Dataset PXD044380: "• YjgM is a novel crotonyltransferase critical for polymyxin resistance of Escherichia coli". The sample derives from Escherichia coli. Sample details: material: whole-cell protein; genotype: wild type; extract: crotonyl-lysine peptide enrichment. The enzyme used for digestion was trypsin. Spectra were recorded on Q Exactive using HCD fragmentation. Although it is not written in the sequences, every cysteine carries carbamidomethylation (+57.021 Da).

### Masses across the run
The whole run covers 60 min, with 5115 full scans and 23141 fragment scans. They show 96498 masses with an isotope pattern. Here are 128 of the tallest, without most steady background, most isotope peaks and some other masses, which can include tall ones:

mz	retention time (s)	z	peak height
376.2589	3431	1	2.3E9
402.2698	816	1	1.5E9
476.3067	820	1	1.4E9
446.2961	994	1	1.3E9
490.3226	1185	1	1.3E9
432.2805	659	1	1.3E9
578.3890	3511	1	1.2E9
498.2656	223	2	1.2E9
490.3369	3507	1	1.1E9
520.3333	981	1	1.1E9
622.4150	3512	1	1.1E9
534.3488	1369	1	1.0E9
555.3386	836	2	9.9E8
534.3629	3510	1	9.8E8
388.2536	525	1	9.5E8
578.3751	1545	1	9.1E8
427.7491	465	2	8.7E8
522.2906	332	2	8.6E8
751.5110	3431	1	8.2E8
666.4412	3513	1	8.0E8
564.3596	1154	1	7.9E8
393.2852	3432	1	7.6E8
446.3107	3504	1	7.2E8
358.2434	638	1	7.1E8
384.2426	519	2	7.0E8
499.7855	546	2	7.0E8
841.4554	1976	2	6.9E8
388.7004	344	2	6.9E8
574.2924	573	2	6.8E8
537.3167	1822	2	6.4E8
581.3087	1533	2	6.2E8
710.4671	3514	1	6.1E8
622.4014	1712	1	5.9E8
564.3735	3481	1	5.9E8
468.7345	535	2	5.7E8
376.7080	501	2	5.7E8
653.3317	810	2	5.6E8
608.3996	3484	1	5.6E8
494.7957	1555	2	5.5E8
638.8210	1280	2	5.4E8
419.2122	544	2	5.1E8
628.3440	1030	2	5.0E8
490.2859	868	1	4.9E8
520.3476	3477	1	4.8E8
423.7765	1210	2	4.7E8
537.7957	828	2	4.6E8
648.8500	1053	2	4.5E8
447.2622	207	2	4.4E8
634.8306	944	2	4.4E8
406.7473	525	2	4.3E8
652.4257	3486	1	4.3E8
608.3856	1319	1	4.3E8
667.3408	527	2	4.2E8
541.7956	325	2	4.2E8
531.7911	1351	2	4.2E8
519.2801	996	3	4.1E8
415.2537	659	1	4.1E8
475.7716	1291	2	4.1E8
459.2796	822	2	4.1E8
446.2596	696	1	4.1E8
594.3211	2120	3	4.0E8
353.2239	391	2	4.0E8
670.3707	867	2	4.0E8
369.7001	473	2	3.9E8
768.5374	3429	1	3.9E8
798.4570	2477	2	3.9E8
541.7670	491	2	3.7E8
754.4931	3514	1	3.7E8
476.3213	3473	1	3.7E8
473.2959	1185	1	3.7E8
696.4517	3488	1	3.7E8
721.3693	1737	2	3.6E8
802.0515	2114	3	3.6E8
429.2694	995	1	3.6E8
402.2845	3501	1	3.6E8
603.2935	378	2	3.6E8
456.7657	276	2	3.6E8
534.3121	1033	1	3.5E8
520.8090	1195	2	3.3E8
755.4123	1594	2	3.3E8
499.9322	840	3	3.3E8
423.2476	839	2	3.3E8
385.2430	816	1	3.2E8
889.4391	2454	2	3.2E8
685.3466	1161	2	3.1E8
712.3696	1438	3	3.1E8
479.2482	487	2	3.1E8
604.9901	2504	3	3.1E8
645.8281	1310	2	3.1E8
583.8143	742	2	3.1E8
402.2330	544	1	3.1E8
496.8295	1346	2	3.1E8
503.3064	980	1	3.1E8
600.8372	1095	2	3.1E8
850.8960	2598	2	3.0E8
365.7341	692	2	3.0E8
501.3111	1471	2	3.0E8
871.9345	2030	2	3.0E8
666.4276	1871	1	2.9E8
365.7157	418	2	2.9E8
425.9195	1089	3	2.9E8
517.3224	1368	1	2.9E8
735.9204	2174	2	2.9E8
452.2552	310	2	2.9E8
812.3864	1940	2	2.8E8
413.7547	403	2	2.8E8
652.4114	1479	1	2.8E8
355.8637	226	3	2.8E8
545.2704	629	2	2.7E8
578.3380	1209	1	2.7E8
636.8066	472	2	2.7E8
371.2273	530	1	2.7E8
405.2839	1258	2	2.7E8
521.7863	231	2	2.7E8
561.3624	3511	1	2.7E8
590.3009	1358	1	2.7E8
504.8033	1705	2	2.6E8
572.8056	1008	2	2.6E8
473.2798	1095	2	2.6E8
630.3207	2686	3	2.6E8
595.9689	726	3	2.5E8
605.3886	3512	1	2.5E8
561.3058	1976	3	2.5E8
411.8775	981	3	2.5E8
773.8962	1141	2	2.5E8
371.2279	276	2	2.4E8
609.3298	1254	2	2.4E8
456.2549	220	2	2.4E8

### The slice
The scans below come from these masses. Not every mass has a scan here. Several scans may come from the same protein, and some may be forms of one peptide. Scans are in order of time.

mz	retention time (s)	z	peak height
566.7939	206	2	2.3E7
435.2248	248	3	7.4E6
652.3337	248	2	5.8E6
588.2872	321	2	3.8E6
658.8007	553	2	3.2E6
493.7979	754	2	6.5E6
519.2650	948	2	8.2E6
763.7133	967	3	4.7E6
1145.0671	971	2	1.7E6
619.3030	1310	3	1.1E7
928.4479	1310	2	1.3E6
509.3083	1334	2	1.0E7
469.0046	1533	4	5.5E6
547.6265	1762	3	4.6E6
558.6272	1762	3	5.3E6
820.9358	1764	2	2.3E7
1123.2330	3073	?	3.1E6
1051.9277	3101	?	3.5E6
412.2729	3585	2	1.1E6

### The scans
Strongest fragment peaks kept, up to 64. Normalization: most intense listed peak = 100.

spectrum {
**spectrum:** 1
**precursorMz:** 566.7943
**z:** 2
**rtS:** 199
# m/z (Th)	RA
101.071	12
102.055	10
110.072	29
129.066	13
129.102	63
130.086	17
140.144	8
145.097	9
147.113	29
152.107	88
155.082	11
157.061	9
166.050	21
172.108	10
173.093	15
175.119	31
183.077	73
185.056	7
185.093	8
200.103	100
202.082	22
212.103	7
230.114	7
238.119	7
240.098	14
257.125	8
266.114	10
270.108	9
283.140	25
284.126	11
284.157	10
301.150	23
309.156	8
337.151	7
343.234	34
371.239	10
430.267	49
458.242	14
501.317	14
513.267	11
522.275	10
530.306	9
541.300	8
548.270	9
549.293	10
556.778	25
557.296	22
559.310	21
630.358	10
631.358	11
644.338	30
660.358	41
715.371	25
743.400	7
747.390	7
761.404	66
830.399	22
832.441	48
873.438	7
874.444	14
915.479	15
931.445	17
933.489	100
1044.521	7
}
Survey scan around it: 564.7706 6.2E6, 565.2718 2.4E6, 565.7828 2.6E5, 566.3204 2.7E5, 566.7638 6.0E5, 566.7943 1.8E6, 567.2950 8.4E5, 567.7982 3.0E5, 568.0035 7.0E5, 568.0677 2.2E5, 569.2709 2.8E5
Annotated peaks: 147.113 y1 | 343.234 y2 | 430.267 y3 | 559.310 y4 | 660.358 y5 | 761.404 y6 | 832.441 y7 | 933.489 y8 | 200.103 b2 | 301.150 b3 | 129.102 y1-18 | 130.086 y1-17 | 541.300 y4-18 | 743.400 y6-18 | 915.479 y8-18 | 458.242 y8-18(2+) | 1044.521 y9-17 | 522.275 y9-18(2+) | 183.077 b2-17 | 283.140 b3-18 | 284.126 b3-17 | 172.108 a2 | 145.097 TA-28 internal | 155.082 TA-18 internal | 173.093 TA internal | 212.103 QT-18 internal | 230.114 QT internal | 101.071 Q immonium | 102.055 E immonium
Possible peptides: {"AQTATTESK(cr)K": "99%"}
Source protein: PTS system fructose-specific EIIB'BC component (fruA, P20966)

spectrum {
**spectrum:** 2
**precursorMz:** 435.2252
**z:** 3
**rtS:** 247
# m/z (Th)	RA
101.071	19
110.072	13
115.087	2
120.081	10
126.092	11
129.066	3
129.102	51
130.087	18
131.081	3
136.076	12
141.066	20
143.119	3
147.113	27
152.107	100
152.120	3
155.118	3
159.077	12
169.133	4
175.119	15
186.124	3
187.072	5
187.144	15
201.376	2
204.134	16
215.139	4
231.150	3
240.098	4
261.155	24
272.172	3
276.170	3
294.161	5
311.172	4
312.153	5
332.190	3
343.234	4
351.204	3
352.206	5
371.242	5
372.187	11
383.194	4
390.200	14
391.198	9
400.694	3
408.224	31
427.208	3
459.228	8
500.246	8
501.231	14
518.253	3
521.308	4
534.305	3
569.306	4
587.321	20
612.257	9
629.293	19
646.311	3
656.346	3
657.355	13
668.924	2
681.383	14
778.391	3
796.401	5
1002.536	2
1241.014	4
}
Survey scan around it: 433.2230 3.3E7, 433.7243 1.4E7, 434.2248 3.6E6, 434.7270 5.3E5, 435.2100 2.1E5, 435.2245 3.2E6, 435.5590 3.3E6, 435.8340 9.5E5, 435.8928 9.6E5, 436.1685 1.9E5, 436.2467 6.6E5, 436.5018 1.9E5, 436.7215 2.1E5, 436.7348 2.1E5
Annotated peaks: 147.113 y1 | 204.134 y2 | 261.155 y3 | 131.081 y3(2+) | 390.200 y4 | 518.253 y5 | 646.311 y6 | 276.170 b2 | 391.198 b3 | 587.321 b4 | 294.161 b4(2+) | 129.102 y1-18 | 130.087 y1-17 | 186.124 y2-18 | 372.187 y4-18 | 500.246 y5-18 | 501.231 y5-17 | 629.293 y6-17 | 569.306 b4-18 | 383.194 DK(cr)A internal | 101.071 Q immonium | 120.081 F immonium
Possible peptides: {"KFDK(cr)AQQEGGK": "99%"}
Source protein: PTS system fructose-specific EIIB'BC component (fruA, P20966)

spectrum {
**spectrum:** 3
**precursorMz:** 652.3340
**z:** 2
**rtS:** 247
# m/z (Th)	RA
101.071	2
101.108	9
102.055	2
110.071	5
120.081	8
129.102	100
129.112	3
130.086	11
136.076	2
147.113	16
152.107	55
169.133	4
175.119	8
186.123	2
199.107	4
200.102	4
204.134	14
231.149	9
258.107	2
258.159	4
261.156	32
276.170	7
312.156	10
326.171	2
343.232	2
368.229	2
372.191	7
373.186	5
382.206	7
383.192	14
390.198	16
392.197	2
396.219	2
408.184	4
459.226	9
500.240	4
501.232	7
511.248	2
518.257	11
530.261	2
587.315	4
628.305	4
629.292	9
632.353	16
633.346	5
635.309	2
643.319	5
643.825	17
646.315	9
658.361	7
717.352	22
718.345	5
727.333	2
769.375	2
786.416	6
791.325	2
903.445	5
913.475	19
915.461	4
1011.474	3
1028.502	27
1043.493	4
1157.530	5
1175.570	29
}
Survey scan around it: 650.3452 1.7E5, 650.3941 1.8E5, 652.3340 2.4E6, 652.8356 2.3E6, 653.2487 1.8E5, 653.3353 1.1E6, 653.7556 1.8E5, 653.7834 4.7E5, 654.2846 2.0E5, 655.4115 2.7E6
Same neutral mass as scan 2, at another charge and at about the same time. The peaks in common include that scan's b2, b4, y1, y2, y3, y4, y5 and y6.
Annotated peaks: 147.113 y1 | 204.134 y2 | 261.156 y3 | 390.198 y4 | 518.257 y5 | 646.315 y6 | 717.352 y7 | 913.475 y8 | 1028.502 y9 | 1175.570 y10 | 276.170 b2 | 587.315 b4 | 658.361 b5 | 786.416 b6 | 129.102 y1-18 | 130.086 y1-17 | 186.123 y2-18 | 372.191 y4-18 | 501.232 y5-17 | 628.305 y6-18 | 629.292 y6-17 | 1011.474 y9-17 | 258.159 b2-18 | 373.186 b3-18 | 101.108 a1 | 643.825 p-17(2+) | 200.102 AQ internal | 258.107 QE internal | 312.156 DK(cr) internal | 383.192 DK(cr)A internal | 459.226 FDK(cr) internal | 511.248 DK(cr)AQ internal | 530.261 FDK(cr)A internal | 101.071 Q immonium | 102.055 E immonium | 120.081 F immonium
Possible peptides: {"KFDK(cr)AQQEGGK": "99%"}
Source protein: PTS system fructose-specific EIIB'BC component (fruA, P20966)

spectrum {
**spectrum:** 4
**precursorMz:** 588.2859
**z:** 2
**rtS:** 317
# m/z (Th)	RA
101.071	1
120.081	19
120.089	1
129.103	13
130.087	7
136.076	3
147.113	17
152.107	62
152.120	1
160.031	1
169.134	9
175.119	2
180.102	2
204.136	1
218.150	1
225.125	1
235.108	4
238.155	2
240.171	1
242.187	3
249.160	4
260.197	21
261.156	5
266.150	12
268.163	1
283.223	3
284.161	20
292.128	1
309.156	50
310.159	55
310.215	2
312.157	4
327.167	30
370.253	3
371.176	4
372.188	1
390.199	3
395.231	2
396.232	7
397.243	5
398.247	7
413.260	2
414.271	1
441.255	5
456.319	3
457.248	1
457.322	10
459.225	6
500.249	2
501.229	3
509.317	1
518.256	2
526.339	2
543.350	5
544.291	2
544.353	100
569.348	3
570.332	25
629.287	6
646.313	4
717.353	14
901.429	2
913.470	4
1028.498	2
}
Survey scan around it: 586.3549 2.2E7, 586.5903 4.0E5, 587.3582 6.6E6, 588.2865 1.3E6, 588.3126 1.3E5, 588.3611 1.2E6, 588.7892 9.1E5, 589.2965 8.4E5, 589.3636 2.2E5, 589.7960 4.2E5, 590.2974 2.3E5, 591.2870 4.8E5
Relative to scan 3, this peptide measures about 128.10 Da lighter. The peaks in common include scan 3's y2, y3, y4, y5, y6, y7, y8 and y9. Moved by the same mass: scan 3's b4 to 459.225 (b3 here).
Annotated peaks: 147.113 y1 | 204.136 y2 | 261.156 y3 | 390.199 y4 | 518.256 y5 | 646.313 y6 | 717.353 y7 | 913.470 y8 | 457.248 y8(2+) | 1028.498 y9 | 459.225 b3 | 129.103 y1-18 | 130.087 y1-17 | 372.188 y4-18 | 500.249 y5-18 | 501.229 y5-17 | 629.287 y6-17 | 235.108 a2 | 101.071 Q immonium | 120.081 F immonium
Possible peptides: {"FDK(cr)AQQEGGK": "99%"}
Source protein: PTS system fructose-specific EIIB'BC component (fruA, P20966)

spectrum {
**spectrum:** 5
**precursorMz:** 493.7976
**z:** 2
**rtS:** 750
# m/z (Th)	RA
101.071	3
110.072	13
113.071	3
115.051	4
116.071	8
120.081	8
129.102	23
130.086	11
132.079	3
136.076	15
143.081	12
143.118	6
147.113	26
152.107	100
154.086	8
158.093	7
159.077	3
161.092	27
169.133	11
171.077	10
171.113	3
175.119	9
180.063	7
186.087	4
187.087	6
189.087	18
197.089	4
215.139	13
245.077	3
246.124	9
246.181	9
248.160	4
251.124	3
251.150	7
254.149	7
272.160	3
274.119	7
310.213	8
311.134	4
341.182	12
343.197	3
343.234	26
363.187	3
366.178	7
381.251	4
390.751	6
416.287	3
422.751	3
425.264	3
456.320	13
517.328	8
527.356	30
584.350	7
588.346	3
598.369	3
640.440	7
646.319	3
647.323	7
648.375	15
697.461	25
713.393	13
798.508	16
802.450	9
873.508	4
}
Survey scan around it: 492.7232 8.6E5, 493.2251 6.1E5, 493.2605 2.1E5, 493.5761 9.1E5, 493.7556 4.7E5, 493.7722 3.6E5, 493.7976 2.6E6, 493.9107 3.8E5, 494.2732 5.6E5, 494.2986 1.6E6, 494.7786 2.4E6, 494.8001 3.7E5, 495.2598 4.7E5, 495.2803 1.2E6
Annotated peaks: 147.113 y1 | 343.234 y2 | 456.320 y3 | 527.356 y4 | 640.440 y5 | 697.461 y6 | 798.508 y7 | 189.087 b2 | 129.102 y1-18 | 130.086 y1-17 | 390.751 y7-18(2+) | 171.077 b2-18 | 161.092 a2 | 254.149 TGL-18 internal | 272.160 TGL internal | 343.197 TGLA internal | 381.251 ALK(cr) internal
Possible peptides: {"TSTGLALK(cr)K": "99%"}
Source protein: PTS system fructose-specific EIIB'BC component (fruA, P20966)

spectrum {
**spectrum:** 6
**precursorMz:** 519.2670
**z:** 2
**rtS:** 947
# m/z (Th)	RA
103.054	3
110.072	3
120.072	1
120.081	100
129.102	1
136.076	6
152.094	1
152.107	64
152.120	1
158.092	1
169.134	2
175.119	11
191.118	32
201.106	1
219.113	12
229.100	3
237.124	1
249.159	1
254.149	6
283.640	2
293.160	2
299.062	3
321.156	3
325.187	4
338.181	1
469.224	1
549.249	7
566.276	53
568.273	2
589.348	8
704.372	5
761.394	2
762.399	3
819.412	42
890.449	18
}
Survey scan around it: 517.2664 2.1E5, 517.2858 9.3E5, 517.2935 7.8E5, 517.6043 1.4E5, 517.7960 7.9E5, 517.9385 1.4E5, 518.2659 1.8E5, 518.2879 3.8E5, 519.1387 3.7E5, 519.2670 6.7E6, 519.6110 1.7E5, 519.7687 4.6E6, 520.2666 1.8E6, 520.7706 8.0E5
Annotated peaks: 175.119 y1 | 338.181 y2 | 469.224 y3 | 566.276 y4 | 283.640 y4(2+) | 762.399 y5 | 819.412 y6 | 890.449 y7 | 219.113 b2 | 158.092 y1-17 | 321.156 y2-17 | 549.249 y4-17 | 201.106 b2-18 | 191.118 a2 | 229.100 PM internal | 254.149 GK(cr) internal | 325.187 AGK(cr) internal | 120.081 F immonium | 136.076 Y immonium
Possible peptides: {"FAGK(cr)PMYR": "99%"}
Source protein: PTS system fructose-specific EIIB'BC component (fruA, P20966)

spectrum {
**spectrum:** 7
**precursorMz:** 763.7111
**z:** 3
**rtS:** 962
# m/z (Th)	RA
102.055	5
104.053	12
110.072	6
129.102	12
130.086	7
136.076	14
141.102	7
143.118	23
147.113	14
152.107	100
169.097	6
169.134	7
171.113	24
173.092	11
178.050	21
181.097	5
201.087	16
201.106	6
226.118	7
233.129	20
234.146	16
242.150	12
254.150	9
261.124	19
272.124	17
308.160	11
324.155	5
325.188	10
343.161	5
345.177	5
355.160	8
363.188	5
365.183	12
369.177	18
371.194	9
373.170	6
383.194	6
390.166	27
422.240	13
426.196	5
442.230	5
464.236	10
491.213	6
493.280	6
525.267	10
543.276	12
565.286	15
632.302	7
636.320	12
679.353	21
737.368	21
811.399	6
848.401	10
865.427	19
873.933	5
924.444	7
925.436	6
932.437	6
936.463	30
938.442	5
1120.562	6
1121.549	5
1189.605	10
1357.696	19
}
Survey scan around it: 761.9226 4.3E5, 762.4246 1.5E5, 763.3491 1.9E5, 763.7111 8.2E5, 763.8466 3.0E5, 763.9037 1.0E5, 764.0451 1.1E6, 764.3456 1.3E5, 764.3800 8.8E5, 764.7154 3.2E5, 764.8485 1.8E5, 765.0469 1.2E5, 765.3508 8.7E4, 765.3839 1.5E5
Annotated peaks: 147.113 y1 | 234.146 y2 | 363.188 y3 | 464.236 y4 | 565.286 y5 | 636.320 y6 | 737.368 y7 | 865.427 y8 | 936.463 y9 | 1189.605 y11 | 1357.696 y13 | 679.353 y13(2+) | 873.933 y16(2+) | 171.113 b2 | 242.150 b3 | 371.194 b4 | 442.230 b5 | 543.276 b6 | 932.437 b9 | 129.102 y1-18 | 130.086 y1-17 | 345.177 y3-18 | 173.092 y3-18(2+) | 848.401 y8-17 | 525.267 b6-18 | 143.118 a2 | 141.102 PA-28 internal | 169.097 PA internal | 201.087 AE internal | 226.118 PAG internal | 233.129 PY-28 internal | 254.150 GK(cr) internal | 261.124 PY internal | 272.124 AEA internal | 325.188 AGK(cr) internal | 355.160 EPAG internal | 373.170 AEAT internal | 390.166 PYE internal | 422.240 PAGK(cr) internal | 491.213 TPYE internal | 493.280 PAGK(cr)A internal | 102.055 E immonium | 136.076 Y immonium
Possible peptides: {"AVAEATPYEPAGK(cr)AQTATTESK": "99%"}
Source protein: PTS system fructose-specific EIIB'BC component (fruA, P20966)

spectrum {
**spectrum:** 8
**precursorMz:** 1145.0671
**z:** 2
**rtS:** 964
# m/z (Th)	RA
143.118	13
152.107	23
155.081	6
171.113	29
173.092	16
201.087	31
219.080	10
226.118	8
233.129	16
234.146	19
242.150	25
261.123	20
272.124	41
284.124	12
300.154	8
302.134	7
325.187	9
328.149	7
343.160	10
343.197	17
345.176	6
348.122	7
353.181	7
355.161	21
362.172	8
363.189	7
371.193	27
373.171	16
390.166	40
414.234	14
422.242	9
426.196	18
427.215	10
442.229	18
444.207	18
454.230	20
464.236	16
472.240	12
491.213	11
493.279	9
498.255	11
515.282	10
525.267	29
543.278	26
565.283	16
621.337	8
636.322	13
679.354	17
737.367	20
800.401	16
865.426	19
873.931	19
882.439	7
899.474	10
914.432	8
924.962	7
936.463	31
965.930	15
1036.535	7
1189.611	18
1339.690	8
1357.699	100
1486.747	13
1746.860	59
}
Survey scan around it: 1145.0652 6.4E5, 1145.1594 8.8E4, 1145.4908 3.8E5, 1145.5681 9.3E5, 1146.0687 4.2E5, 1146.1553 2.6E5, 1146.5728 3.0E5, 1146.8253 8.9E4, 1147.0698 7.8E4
The same neutral mass as scan 7, in a different charge state and at about the same time. Recurring here: that scan's y6, y7, y8, y9, y11, y13, y13(2+) and y16(2+).
Annotated peaks: 234.146 y2 | 363.189 y3 | 464.236 y4 | 565.283 y5 | 636.322 y6 | 737.367 y7 | 865.426 y8 | 936.463 y9 | 1189.611 y11 | 1357.699 y13 | 679.354 y13(2+) | 1486.747 y14 | 1746.860 y16 | 873.931 y16(2+) | 171.113 b2 | 242.150 b3 | 371.193 b4 | 442.229 b5 | 543.278 b6 | 345.176 y3-18 | 1339.690 y13-18 | 353.181 b4-18 | 525.267 b6-18 | 914.432 b9-18 | 143.118 a2 | 343.197 a4 | 414.234 a5 | 515.282 a6 | 155.081 AT-18 internal | 173.092 AT internal | 201.087 AE internal | 226.118 PAG internal | 233.129 PY-28 internal | 261.123 PY internal | 272.124 AEA internal | 284.124 EAT-18 internal | 300.154 VAE internal | 302.134 EAT internal | 325.187 AGK(cr) internal | 355.161 EPAG internal | 362.172 TPY internal | 373.171 AEAT internal | 390.166 PYE internal | 422.242 PAGK(cr) internal | 491.213 TPYE internal | 493.279 PAGK(cr)A internal | 621.337 PAGK(cr)AQ internal
Possible peptides: {"AVAEATPYEPAGK(cr)AQTATTESK": "99%"}
Source protein: PTS system fructose-specific EIIB'BC component (fruA, P20966)

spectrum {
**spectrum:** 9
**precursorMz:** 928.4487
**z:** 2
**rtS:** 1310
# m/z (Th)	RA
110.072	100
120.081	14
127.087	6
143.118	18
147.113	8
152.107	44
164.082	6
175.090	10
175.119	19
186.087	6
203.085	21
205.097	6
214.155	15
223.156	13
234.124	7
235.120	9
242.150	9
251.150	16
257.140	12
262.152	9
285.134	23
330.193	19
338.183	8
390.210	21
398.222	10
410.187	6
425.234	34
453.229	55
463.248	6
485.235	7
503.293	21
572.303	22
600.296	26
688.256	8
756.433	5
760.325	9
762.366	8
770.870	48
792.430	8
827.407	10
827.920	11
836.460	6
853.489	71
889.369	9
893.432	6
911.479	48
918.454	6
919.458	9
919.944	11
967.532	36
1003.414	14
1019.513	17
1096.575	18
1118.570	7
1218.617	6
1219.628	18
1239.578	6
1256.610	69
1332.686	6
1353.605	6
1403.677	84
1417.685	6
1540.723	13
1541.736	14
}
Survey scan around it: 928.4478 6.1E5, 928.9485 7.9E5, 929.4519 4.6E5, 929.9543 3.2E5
Annotated peaks: 175.119 y1 | 262.152 y2 | 390.210 y3 | 503.293 y4 | 756.433 y6 | 853.489 y7 | 967.532 y8 | 1096.575 y9 | 1256.610 y10 | 1403.677 y11 | 1540.723 y12 | 770.870 y12(2+) | 827.407 y13(2+) | 203.085 b2 | 453.229 b4 | 600.296 b5 | 760.325 b6 | 889.369 b7 | 1003.414 b8 | 1353.605 b11 | 836.460 y7-17 | 1239.578 y10-17 | 175.090 a2 | 425.234 a4 | 572.303 a5 | 919.944 p-17(2+) | 214.155 IQ-28 internal | 223.156 LH-28 internal | 242.150 IQ internal | 251.150 LH internal | 257.140 HF-28 internal | 285.134 HF internal | 398.222 LHF internal | 110.072 H immonium | 120.081 F immonium | 1541.736 y12 13C
Possible peptides: {"AMLHFCENPGK(cr)IQSR": "99%"}
Source protein: Aerobic respiration control protein ArcA (arcA, P0A9Q3)

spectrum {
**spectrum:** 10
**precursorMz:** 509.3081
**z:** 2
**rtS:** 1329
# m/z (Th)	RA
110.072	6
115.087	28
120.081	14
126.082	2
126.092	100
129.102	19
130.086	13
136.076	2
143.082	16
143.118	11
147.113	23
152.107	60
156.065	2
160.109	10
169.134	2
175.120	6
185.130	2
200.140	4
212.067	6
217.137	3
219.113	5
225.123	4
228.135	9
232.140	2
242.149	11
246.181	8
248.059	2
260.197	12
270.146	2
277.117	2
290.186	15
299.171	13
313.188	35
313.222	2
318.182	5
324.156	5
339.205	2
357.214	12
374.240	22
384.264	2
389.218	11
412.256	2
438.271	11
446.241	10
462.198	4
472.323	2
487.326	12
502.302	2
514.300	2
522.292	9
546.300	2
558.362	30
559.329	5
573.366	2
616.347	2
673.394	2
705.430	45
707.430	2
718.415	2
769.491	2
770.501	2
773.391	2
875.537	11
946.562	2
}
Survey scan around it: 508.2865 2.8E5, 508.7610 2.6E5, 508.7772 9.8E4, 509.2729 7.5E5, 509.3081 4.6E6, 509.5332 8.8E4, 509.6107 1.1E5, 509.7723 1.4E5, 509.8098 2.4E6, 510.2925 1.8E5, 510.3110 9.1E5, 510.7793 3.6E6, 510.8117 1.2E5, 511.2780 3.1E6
Annotated peaks: none made
Possible peptides: no confident match

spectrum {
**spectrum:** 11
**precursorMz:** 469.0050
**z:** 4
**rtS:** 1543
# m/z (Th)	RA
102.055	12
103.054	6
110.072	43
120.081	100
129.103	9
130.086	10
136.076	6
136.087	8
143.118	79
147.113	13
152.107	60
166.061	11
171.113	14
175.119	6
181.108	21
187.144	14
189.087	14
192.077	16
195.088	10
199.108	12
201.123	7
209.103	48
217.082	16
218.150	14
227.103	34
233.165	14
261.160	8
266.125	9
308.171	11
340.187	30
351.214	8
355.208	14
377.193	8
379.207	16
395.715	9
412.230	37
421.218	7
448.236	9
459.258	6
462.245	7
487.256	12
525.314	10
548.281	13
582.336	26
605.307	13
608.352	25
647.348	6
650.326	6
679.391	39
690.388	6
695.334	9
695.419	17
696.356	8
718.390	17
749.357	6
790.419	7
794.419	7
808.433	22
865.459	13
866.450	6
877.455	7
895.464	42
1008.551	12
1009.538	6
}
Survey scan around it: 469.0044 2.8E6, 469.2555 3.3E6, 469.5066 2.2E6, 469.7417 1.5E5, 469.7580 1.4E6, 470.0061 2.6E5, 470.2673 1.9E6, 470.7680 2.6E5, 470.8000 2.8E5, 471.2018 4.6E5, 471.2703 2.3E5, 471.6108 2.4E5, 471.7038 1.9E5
Annotated peaks: 147.113 y1 | 218.150 y2 | 355.208 y3 | 412.230 y4 | 608.352 y5 | 679.391 y6 | 808.433 y7 | 895.464 y8 | 448.236 y8(2+) | 1008.551 y9 | 171.113 b2 | 379.207 b4 | 605.307 b6 | 718.390 b7 | 865.459 b8 | 129.103 y1-18 | 130.086 y1-17 | 201.123 y2-17 | 790.419 y7-18 | 395.715 y7-18(2+) | 877.455 y8-18 | 143.118 a2 | 351.214 a4 | 181.108 AH-28 internal | 189.087 SE-28 internal | 195.088 GH internal | 199.108 PE-28 internal | 209.103 AH internal | 217.082 SE internal | 227.103 PE internal | 233.165 LF-28 internal | 261.160 LF internal | 266.125 GHA internal | 308.171 VAH internal | 340.187 PEL internal | 462.245 AK(cr)GH internal | 487.256 PELF internal | 102.055 E immonium | 110.072 H immonium | 120.081 F immonium
Possible peptides: {"AVAHPELFLSEAK(cr)GHAK": "90%"}
Source protein: PTS system fructose-specific EIIB'BC component (fruA, P20966)

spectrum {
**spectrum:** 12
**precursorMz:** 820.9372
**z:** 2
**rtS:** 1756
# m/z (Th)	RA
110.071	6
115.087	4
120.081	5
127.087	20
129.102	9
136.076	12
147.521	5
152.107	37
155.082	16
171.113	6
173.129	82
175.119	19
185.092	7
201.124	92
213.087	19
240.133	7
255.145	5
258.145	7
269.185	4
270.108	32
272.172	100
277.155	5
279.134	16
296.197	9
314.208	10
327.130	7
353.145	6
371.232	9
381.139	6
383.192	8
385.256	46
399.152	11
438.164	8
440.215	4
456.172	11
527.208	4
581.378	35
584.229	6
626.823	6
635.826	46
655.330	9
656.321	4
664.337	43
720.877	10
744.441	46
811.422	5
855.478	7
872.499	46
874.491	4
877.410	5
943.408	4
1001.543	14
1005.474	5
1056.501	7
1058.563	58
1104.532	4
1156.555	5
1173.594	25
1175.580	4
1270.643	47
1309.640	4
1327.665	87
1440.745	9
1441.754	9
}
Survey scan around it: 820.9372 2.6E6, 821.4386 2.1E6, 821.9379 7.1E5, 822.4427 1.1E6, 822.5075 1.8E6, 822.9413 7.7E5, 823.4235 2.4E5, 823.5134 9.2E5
Annotated peaks: 175.119 y1 | 272.172 y2 | 385.256 y3 | 581.378 y4 | 744.441 y5 | 872.499 y6 | 1001.543 y7 | 1058.563 y8 | 1173.594 y9 | 1270.643 y10 | 635.826 y10(2+) | 1327.665 y11 | 664.337 y11(2+) | 1440.745 y12 | 720.877 y12(2+) | 201.124 b2 | 314.208 b3 | 371.232 b4 | 255.145 y2-17 | 855.478 y6-17 | 1156.555 y9-17 | 626.823 y10-18(2+) | 655.330 y11-18(2+) | 296.197 b3-18 | 173.129 a2 | 127.087 GP-28 internal | 155.082 GP internal | 171.113 IG internal | 185.092 PD-28 internal | 213.087 PD internal | 270.108 GPD internal | 327.130 GPDG internal | 383.192 IGPD internal | 399.152 PDGE internal | 527.208 PDGEQ internal | 136.076 Y immonium | 1441.754 y12 13C
Possible peptides: {"SLIGPDGEQYK(cr)LPR": "99%"}
Source protein: Aerobic respiration control protein ArcA (arcA, P0A9Q3)

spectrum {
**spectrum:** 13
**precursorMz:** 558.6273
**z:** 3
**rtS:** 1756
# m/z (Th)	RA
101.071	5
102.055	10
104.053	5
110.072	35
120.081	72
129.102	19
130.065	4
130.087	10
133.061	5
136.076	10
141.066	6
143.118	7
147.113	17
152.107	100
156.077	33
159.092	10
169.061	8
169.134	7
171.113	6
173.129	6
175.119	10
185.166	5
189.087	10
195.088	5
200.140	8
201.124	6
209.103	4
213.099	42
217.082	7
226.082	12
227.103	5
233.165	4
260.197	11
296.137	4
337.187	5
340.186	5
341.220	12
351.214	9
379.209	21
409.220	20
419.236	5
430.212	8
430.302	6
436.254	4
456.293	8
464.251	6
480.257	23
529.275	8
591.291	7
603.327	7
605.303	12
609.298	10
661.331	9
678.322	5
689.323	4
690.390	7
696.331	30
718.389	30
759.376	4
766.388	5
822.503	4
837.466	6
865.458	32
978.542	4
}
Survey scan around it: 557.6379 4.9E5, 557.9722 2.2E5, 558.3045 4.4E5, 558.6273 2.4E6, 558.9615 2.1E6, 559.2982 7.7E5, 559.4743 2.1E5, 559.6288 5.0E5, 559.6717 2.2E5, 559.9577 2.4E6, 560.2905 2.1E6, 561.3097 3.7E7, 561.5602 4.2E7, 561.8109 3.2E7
Compared with scan 11, this peptide measures about 199.13 Da lighter. The peaks in common include that scan's b2, b4, b6, b7 and b8. Moved by the same mass: that scan's y3 to 156.077 (y1 here), y4 to 213.099 (y2 here), y5 to 409.220 (y3 here), y6 to 480.257 (y4 here), y7 to 609.298 (y5 here).
Annotated peaks: 156.077 y1 | 213.099 y2 | 409.220 y3 | 480.257 y4 | 609.298 y5 | 696.331 y6 | 171.113 b2 | 379.209 b4 | 605.303 b6 | 718.389 b7 | 865.458 b8 | 978.542 b9 | 195.088 y2-18 | 591.291 y5-18 | 678.322 y6-18 | 143.118 a2 | 351.214 a4 | 690.390 a7 | 837.466 a8 | 173.129 LS-28 internal | 189.087 SE-28 internal | 201.124 LS internal | 209.103 AH internal | 217.082 SE internal | 227.103 PE internal | 340.186 PEL internal | 102.055 E immonium | 110.072 H immonium | 120.081 F immonium
Possible peptides: {"AVAHPELFLSEAK(cr)GH": "90%"}
Source protein: PTS system fructose-specific EIIB'BC component (fruA, P20966)

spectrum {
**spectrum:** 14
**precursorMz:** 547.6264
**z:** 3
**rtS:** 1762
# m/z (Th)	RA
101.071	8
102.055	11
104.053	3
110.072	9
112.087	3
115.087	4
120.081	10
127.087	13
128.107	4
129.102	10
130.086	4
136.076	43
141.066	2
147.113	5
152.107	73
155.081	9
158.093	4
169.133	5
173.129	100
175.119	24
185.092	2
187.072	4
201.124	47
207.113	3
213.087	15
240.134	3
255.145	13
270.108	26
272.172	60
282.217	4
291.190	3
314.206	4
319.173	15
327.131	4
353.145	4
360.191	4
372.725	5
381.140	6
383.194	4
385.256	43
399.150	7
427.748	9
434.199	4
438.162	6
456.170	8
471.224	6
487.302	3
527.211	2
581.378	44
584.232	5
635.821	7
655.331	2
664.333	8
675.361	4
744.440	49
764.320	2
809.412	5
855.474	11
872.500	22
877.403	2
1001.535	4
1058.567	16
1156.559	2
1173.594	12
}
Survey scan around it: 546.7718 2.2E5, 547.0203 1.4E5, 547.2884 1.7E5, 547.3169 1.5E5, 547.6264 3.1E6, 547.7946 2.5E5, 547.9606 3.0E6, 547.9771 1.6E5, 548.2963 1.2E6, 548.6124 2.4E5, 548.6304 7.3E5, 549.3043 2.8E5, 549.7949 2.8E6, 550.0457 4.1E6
Same neutral mass as scan 12, in a different charge state and at about the same time. Shared peaks include that scan's y4, y5, y6, y7, y8, y9, y10(2+) and y11(2+).
Annotated peaks: 175.119 y1 | 272.172 y2 | 385.256 y3 | 581.378 y4 | 291.190 y4(2+) | 744.440 y5 | 372.725 y5(2+) | 872.500 y6 | 1001.535 y7 | 1058.567 y8 | 1173.594 y9 | 635.821 y10(2+) | 664.333 y11(2+) | 201.124 b2 | 314.206 b3 | 158.093 y1-17 | 255.145 y2-17 | 855.474 y6-17 | 1156.559 y9-17 | 655.331 y11-18(2+) | 173.129 a2 | 127.087 GP-28 internal | 155.081 GP internal | 185.092 PD-28 internal | 187.072 GE internal | 213.087 PD internal | 270.108 GPD internal | 327.131 GPDG internal | 360.191 YK(cr) internal | 383.194 IGPD internal | 399.150 PDGE internal | 527.211 PDGEQ internal | 101.071 Q immonium | 102.055 E immonium | 112.087 R-17 immonium | 136.076 Y immonium
Possible peptides: {"SLIGPDGEQYK(cr)LPR": "99%"}
Source protein: Aerobic respiration control protein ArcA (arcA, P0A9Q3)

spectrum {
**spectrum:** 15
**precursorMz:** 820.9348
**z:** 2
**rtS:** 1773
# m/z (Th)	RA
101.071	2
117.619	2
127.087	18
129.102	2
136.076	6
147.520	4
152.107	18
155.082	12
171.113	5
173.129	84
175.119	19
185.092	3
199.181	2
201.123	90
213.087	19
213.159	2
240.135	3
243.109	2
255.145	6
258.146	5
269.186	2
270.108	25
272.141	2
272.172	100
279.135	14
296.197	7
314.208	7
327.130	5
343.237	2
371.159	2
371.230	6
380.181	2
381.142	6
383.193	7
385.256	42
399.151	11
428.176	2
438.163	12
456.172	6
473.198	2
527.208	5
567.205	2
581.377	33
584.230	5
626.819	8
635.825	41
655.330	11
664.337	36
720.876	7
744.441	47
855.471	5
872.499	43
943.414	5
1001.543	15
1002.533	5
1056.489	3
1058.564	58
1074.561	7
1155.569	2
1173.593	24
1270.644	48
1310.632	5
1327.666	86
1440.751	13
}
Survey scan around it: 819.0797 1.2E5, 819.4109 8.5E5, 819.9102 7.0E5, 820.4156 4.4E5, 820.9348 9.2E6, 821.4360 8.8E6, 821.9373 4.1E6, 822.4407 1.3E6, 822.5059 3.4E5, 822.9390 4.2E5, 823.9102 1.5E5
The same neutral mass as scan 14, in a different charge state and at about the same time. The peaks in common include scan 14's y4, y5, y6, y7, y8, y9, y10(2+) and y11(2+).
Annotated peaks: 175.119 y1 | 272.172 y2 | 385.256 y3 | 581.377 y4 | 744.441 y5 | 872.499 y6 | 1001.543 y7 | 1058.564 y8 | 1173.593 y9 | 1270.644 y10 | 635.825 y10(2+) | 1327.666 y11 | 664.337 y11(2+) | 1440.751 y12 | 720.876 y12(2+) | 201.123 b2 | 314.208 b3 | 371.230 b4 | 255.145 y2-17 | 855.471 y6-17 | 626.819 y10-18(2+) | 1310.632 y11-17 | 655.330 y11-18(2+) | 296.197 b3-18 | 173.129 a2 | 343.237 a4 | 127.087 GP-28 internal | 155.082 GP internal | 171.113 IG internal | 185.092 PD-28 internal | 213.087 PD internal | 270.108 GPD internal | 327.130 GPDG internal | 383.193 IGPD internal | 399.151 PDGE internal | 527.208 PDGEQ internal | 101.071 Q immonium | 136.076 Y immonium
Possible peptides: {"SLIGPDGEQYK(cr)LPR": "99%"}
Source protein: Aerobic respiration control protein ArcA (arcA, P0A9Q3)

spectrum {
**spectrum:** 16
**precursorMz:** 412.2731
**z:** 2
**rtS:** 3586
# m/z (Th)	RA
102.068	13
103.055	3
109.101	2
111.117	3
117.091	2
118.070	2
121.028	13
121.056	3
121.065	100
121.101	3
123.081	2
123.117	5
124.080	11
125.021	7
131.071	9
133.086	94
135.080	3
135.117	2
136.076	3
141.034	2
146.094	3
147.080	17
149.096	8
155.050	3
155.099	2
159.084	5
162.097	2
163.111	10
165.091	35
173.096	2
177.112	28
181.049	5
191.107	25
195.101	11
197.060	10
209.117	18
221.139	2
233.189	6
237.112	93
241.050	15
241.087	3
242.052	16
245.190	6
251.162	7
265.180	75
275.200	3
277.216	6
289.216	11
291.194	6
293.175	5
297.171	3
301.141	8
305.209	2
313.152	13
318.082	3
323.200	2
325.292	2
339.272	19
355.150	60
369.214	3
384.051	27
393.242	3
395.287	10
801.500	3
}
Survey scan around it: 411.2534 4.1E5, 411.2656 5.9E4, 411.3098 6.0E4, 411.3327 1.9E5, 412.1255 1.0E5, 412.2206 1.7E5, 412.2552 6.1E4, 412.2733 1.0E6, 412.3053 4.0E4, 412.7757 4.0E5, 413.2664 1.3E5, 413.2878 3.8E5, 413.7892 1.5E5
Annotated peaks: none made
Possible peptides: unknown

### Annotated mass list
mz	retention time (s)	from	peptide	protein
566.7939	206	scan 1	AQTATTESK(cr)K	fruA
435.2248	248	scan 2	KFDK(cr)AQQEGGK	fruA
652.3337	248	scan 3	KFDK(cr)AQQEGGK	fruA
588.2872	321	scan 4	FDK(cr)AQQEGGK	fruA
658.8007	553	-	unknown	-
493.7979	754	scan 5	TSTGLALK(cr)K	fruA
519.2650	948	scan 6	FAGK(cr)PMYR	fruA
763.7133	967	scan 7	AVAEATPYEPAGK(cr)AQTATTESK	fruA
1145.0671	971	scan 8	AVAEATPYEPAGK(cr)AQTATTESK	fruA
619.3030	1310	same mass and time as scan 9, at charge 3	AMLHFCENPGK(cr)IQSR	arcA
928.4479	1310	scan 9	AMLHFCENPGK(cr)IQSR	arcA
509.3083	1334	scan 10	unknown	-
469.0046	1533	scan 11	AVAHPELFLSEAK(cr)GHAK	fruA
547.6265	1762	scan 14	SLIGPDGEQYK(cr)LPR	arcA
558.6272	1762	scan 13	AVAHPELFLSEAK(cr)GH	fruA
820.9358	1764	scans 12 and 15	SLIGPDGEQYK(cr)LPR	arcA
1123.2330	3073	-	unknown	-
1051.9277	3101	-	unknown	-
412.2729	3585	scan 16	unknown	-

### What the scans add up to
- Scans 1, 2, 3, 4, 5, 6, 7, 8, 11 and 13: 8 peptides of PTS system fructose-specific EIIB'BC component (fruA, P20966). These scans cover residues 70-86, 175-191, 199-221 and 454-464 of its 563 residues.
- Scans 9, 12, 14 and 15: 2 peptides of Aerobic respiration control protein ArcA (arcA, P0A9Q3). These scans cover residues 150-163 and 168-182 of its 238 residues.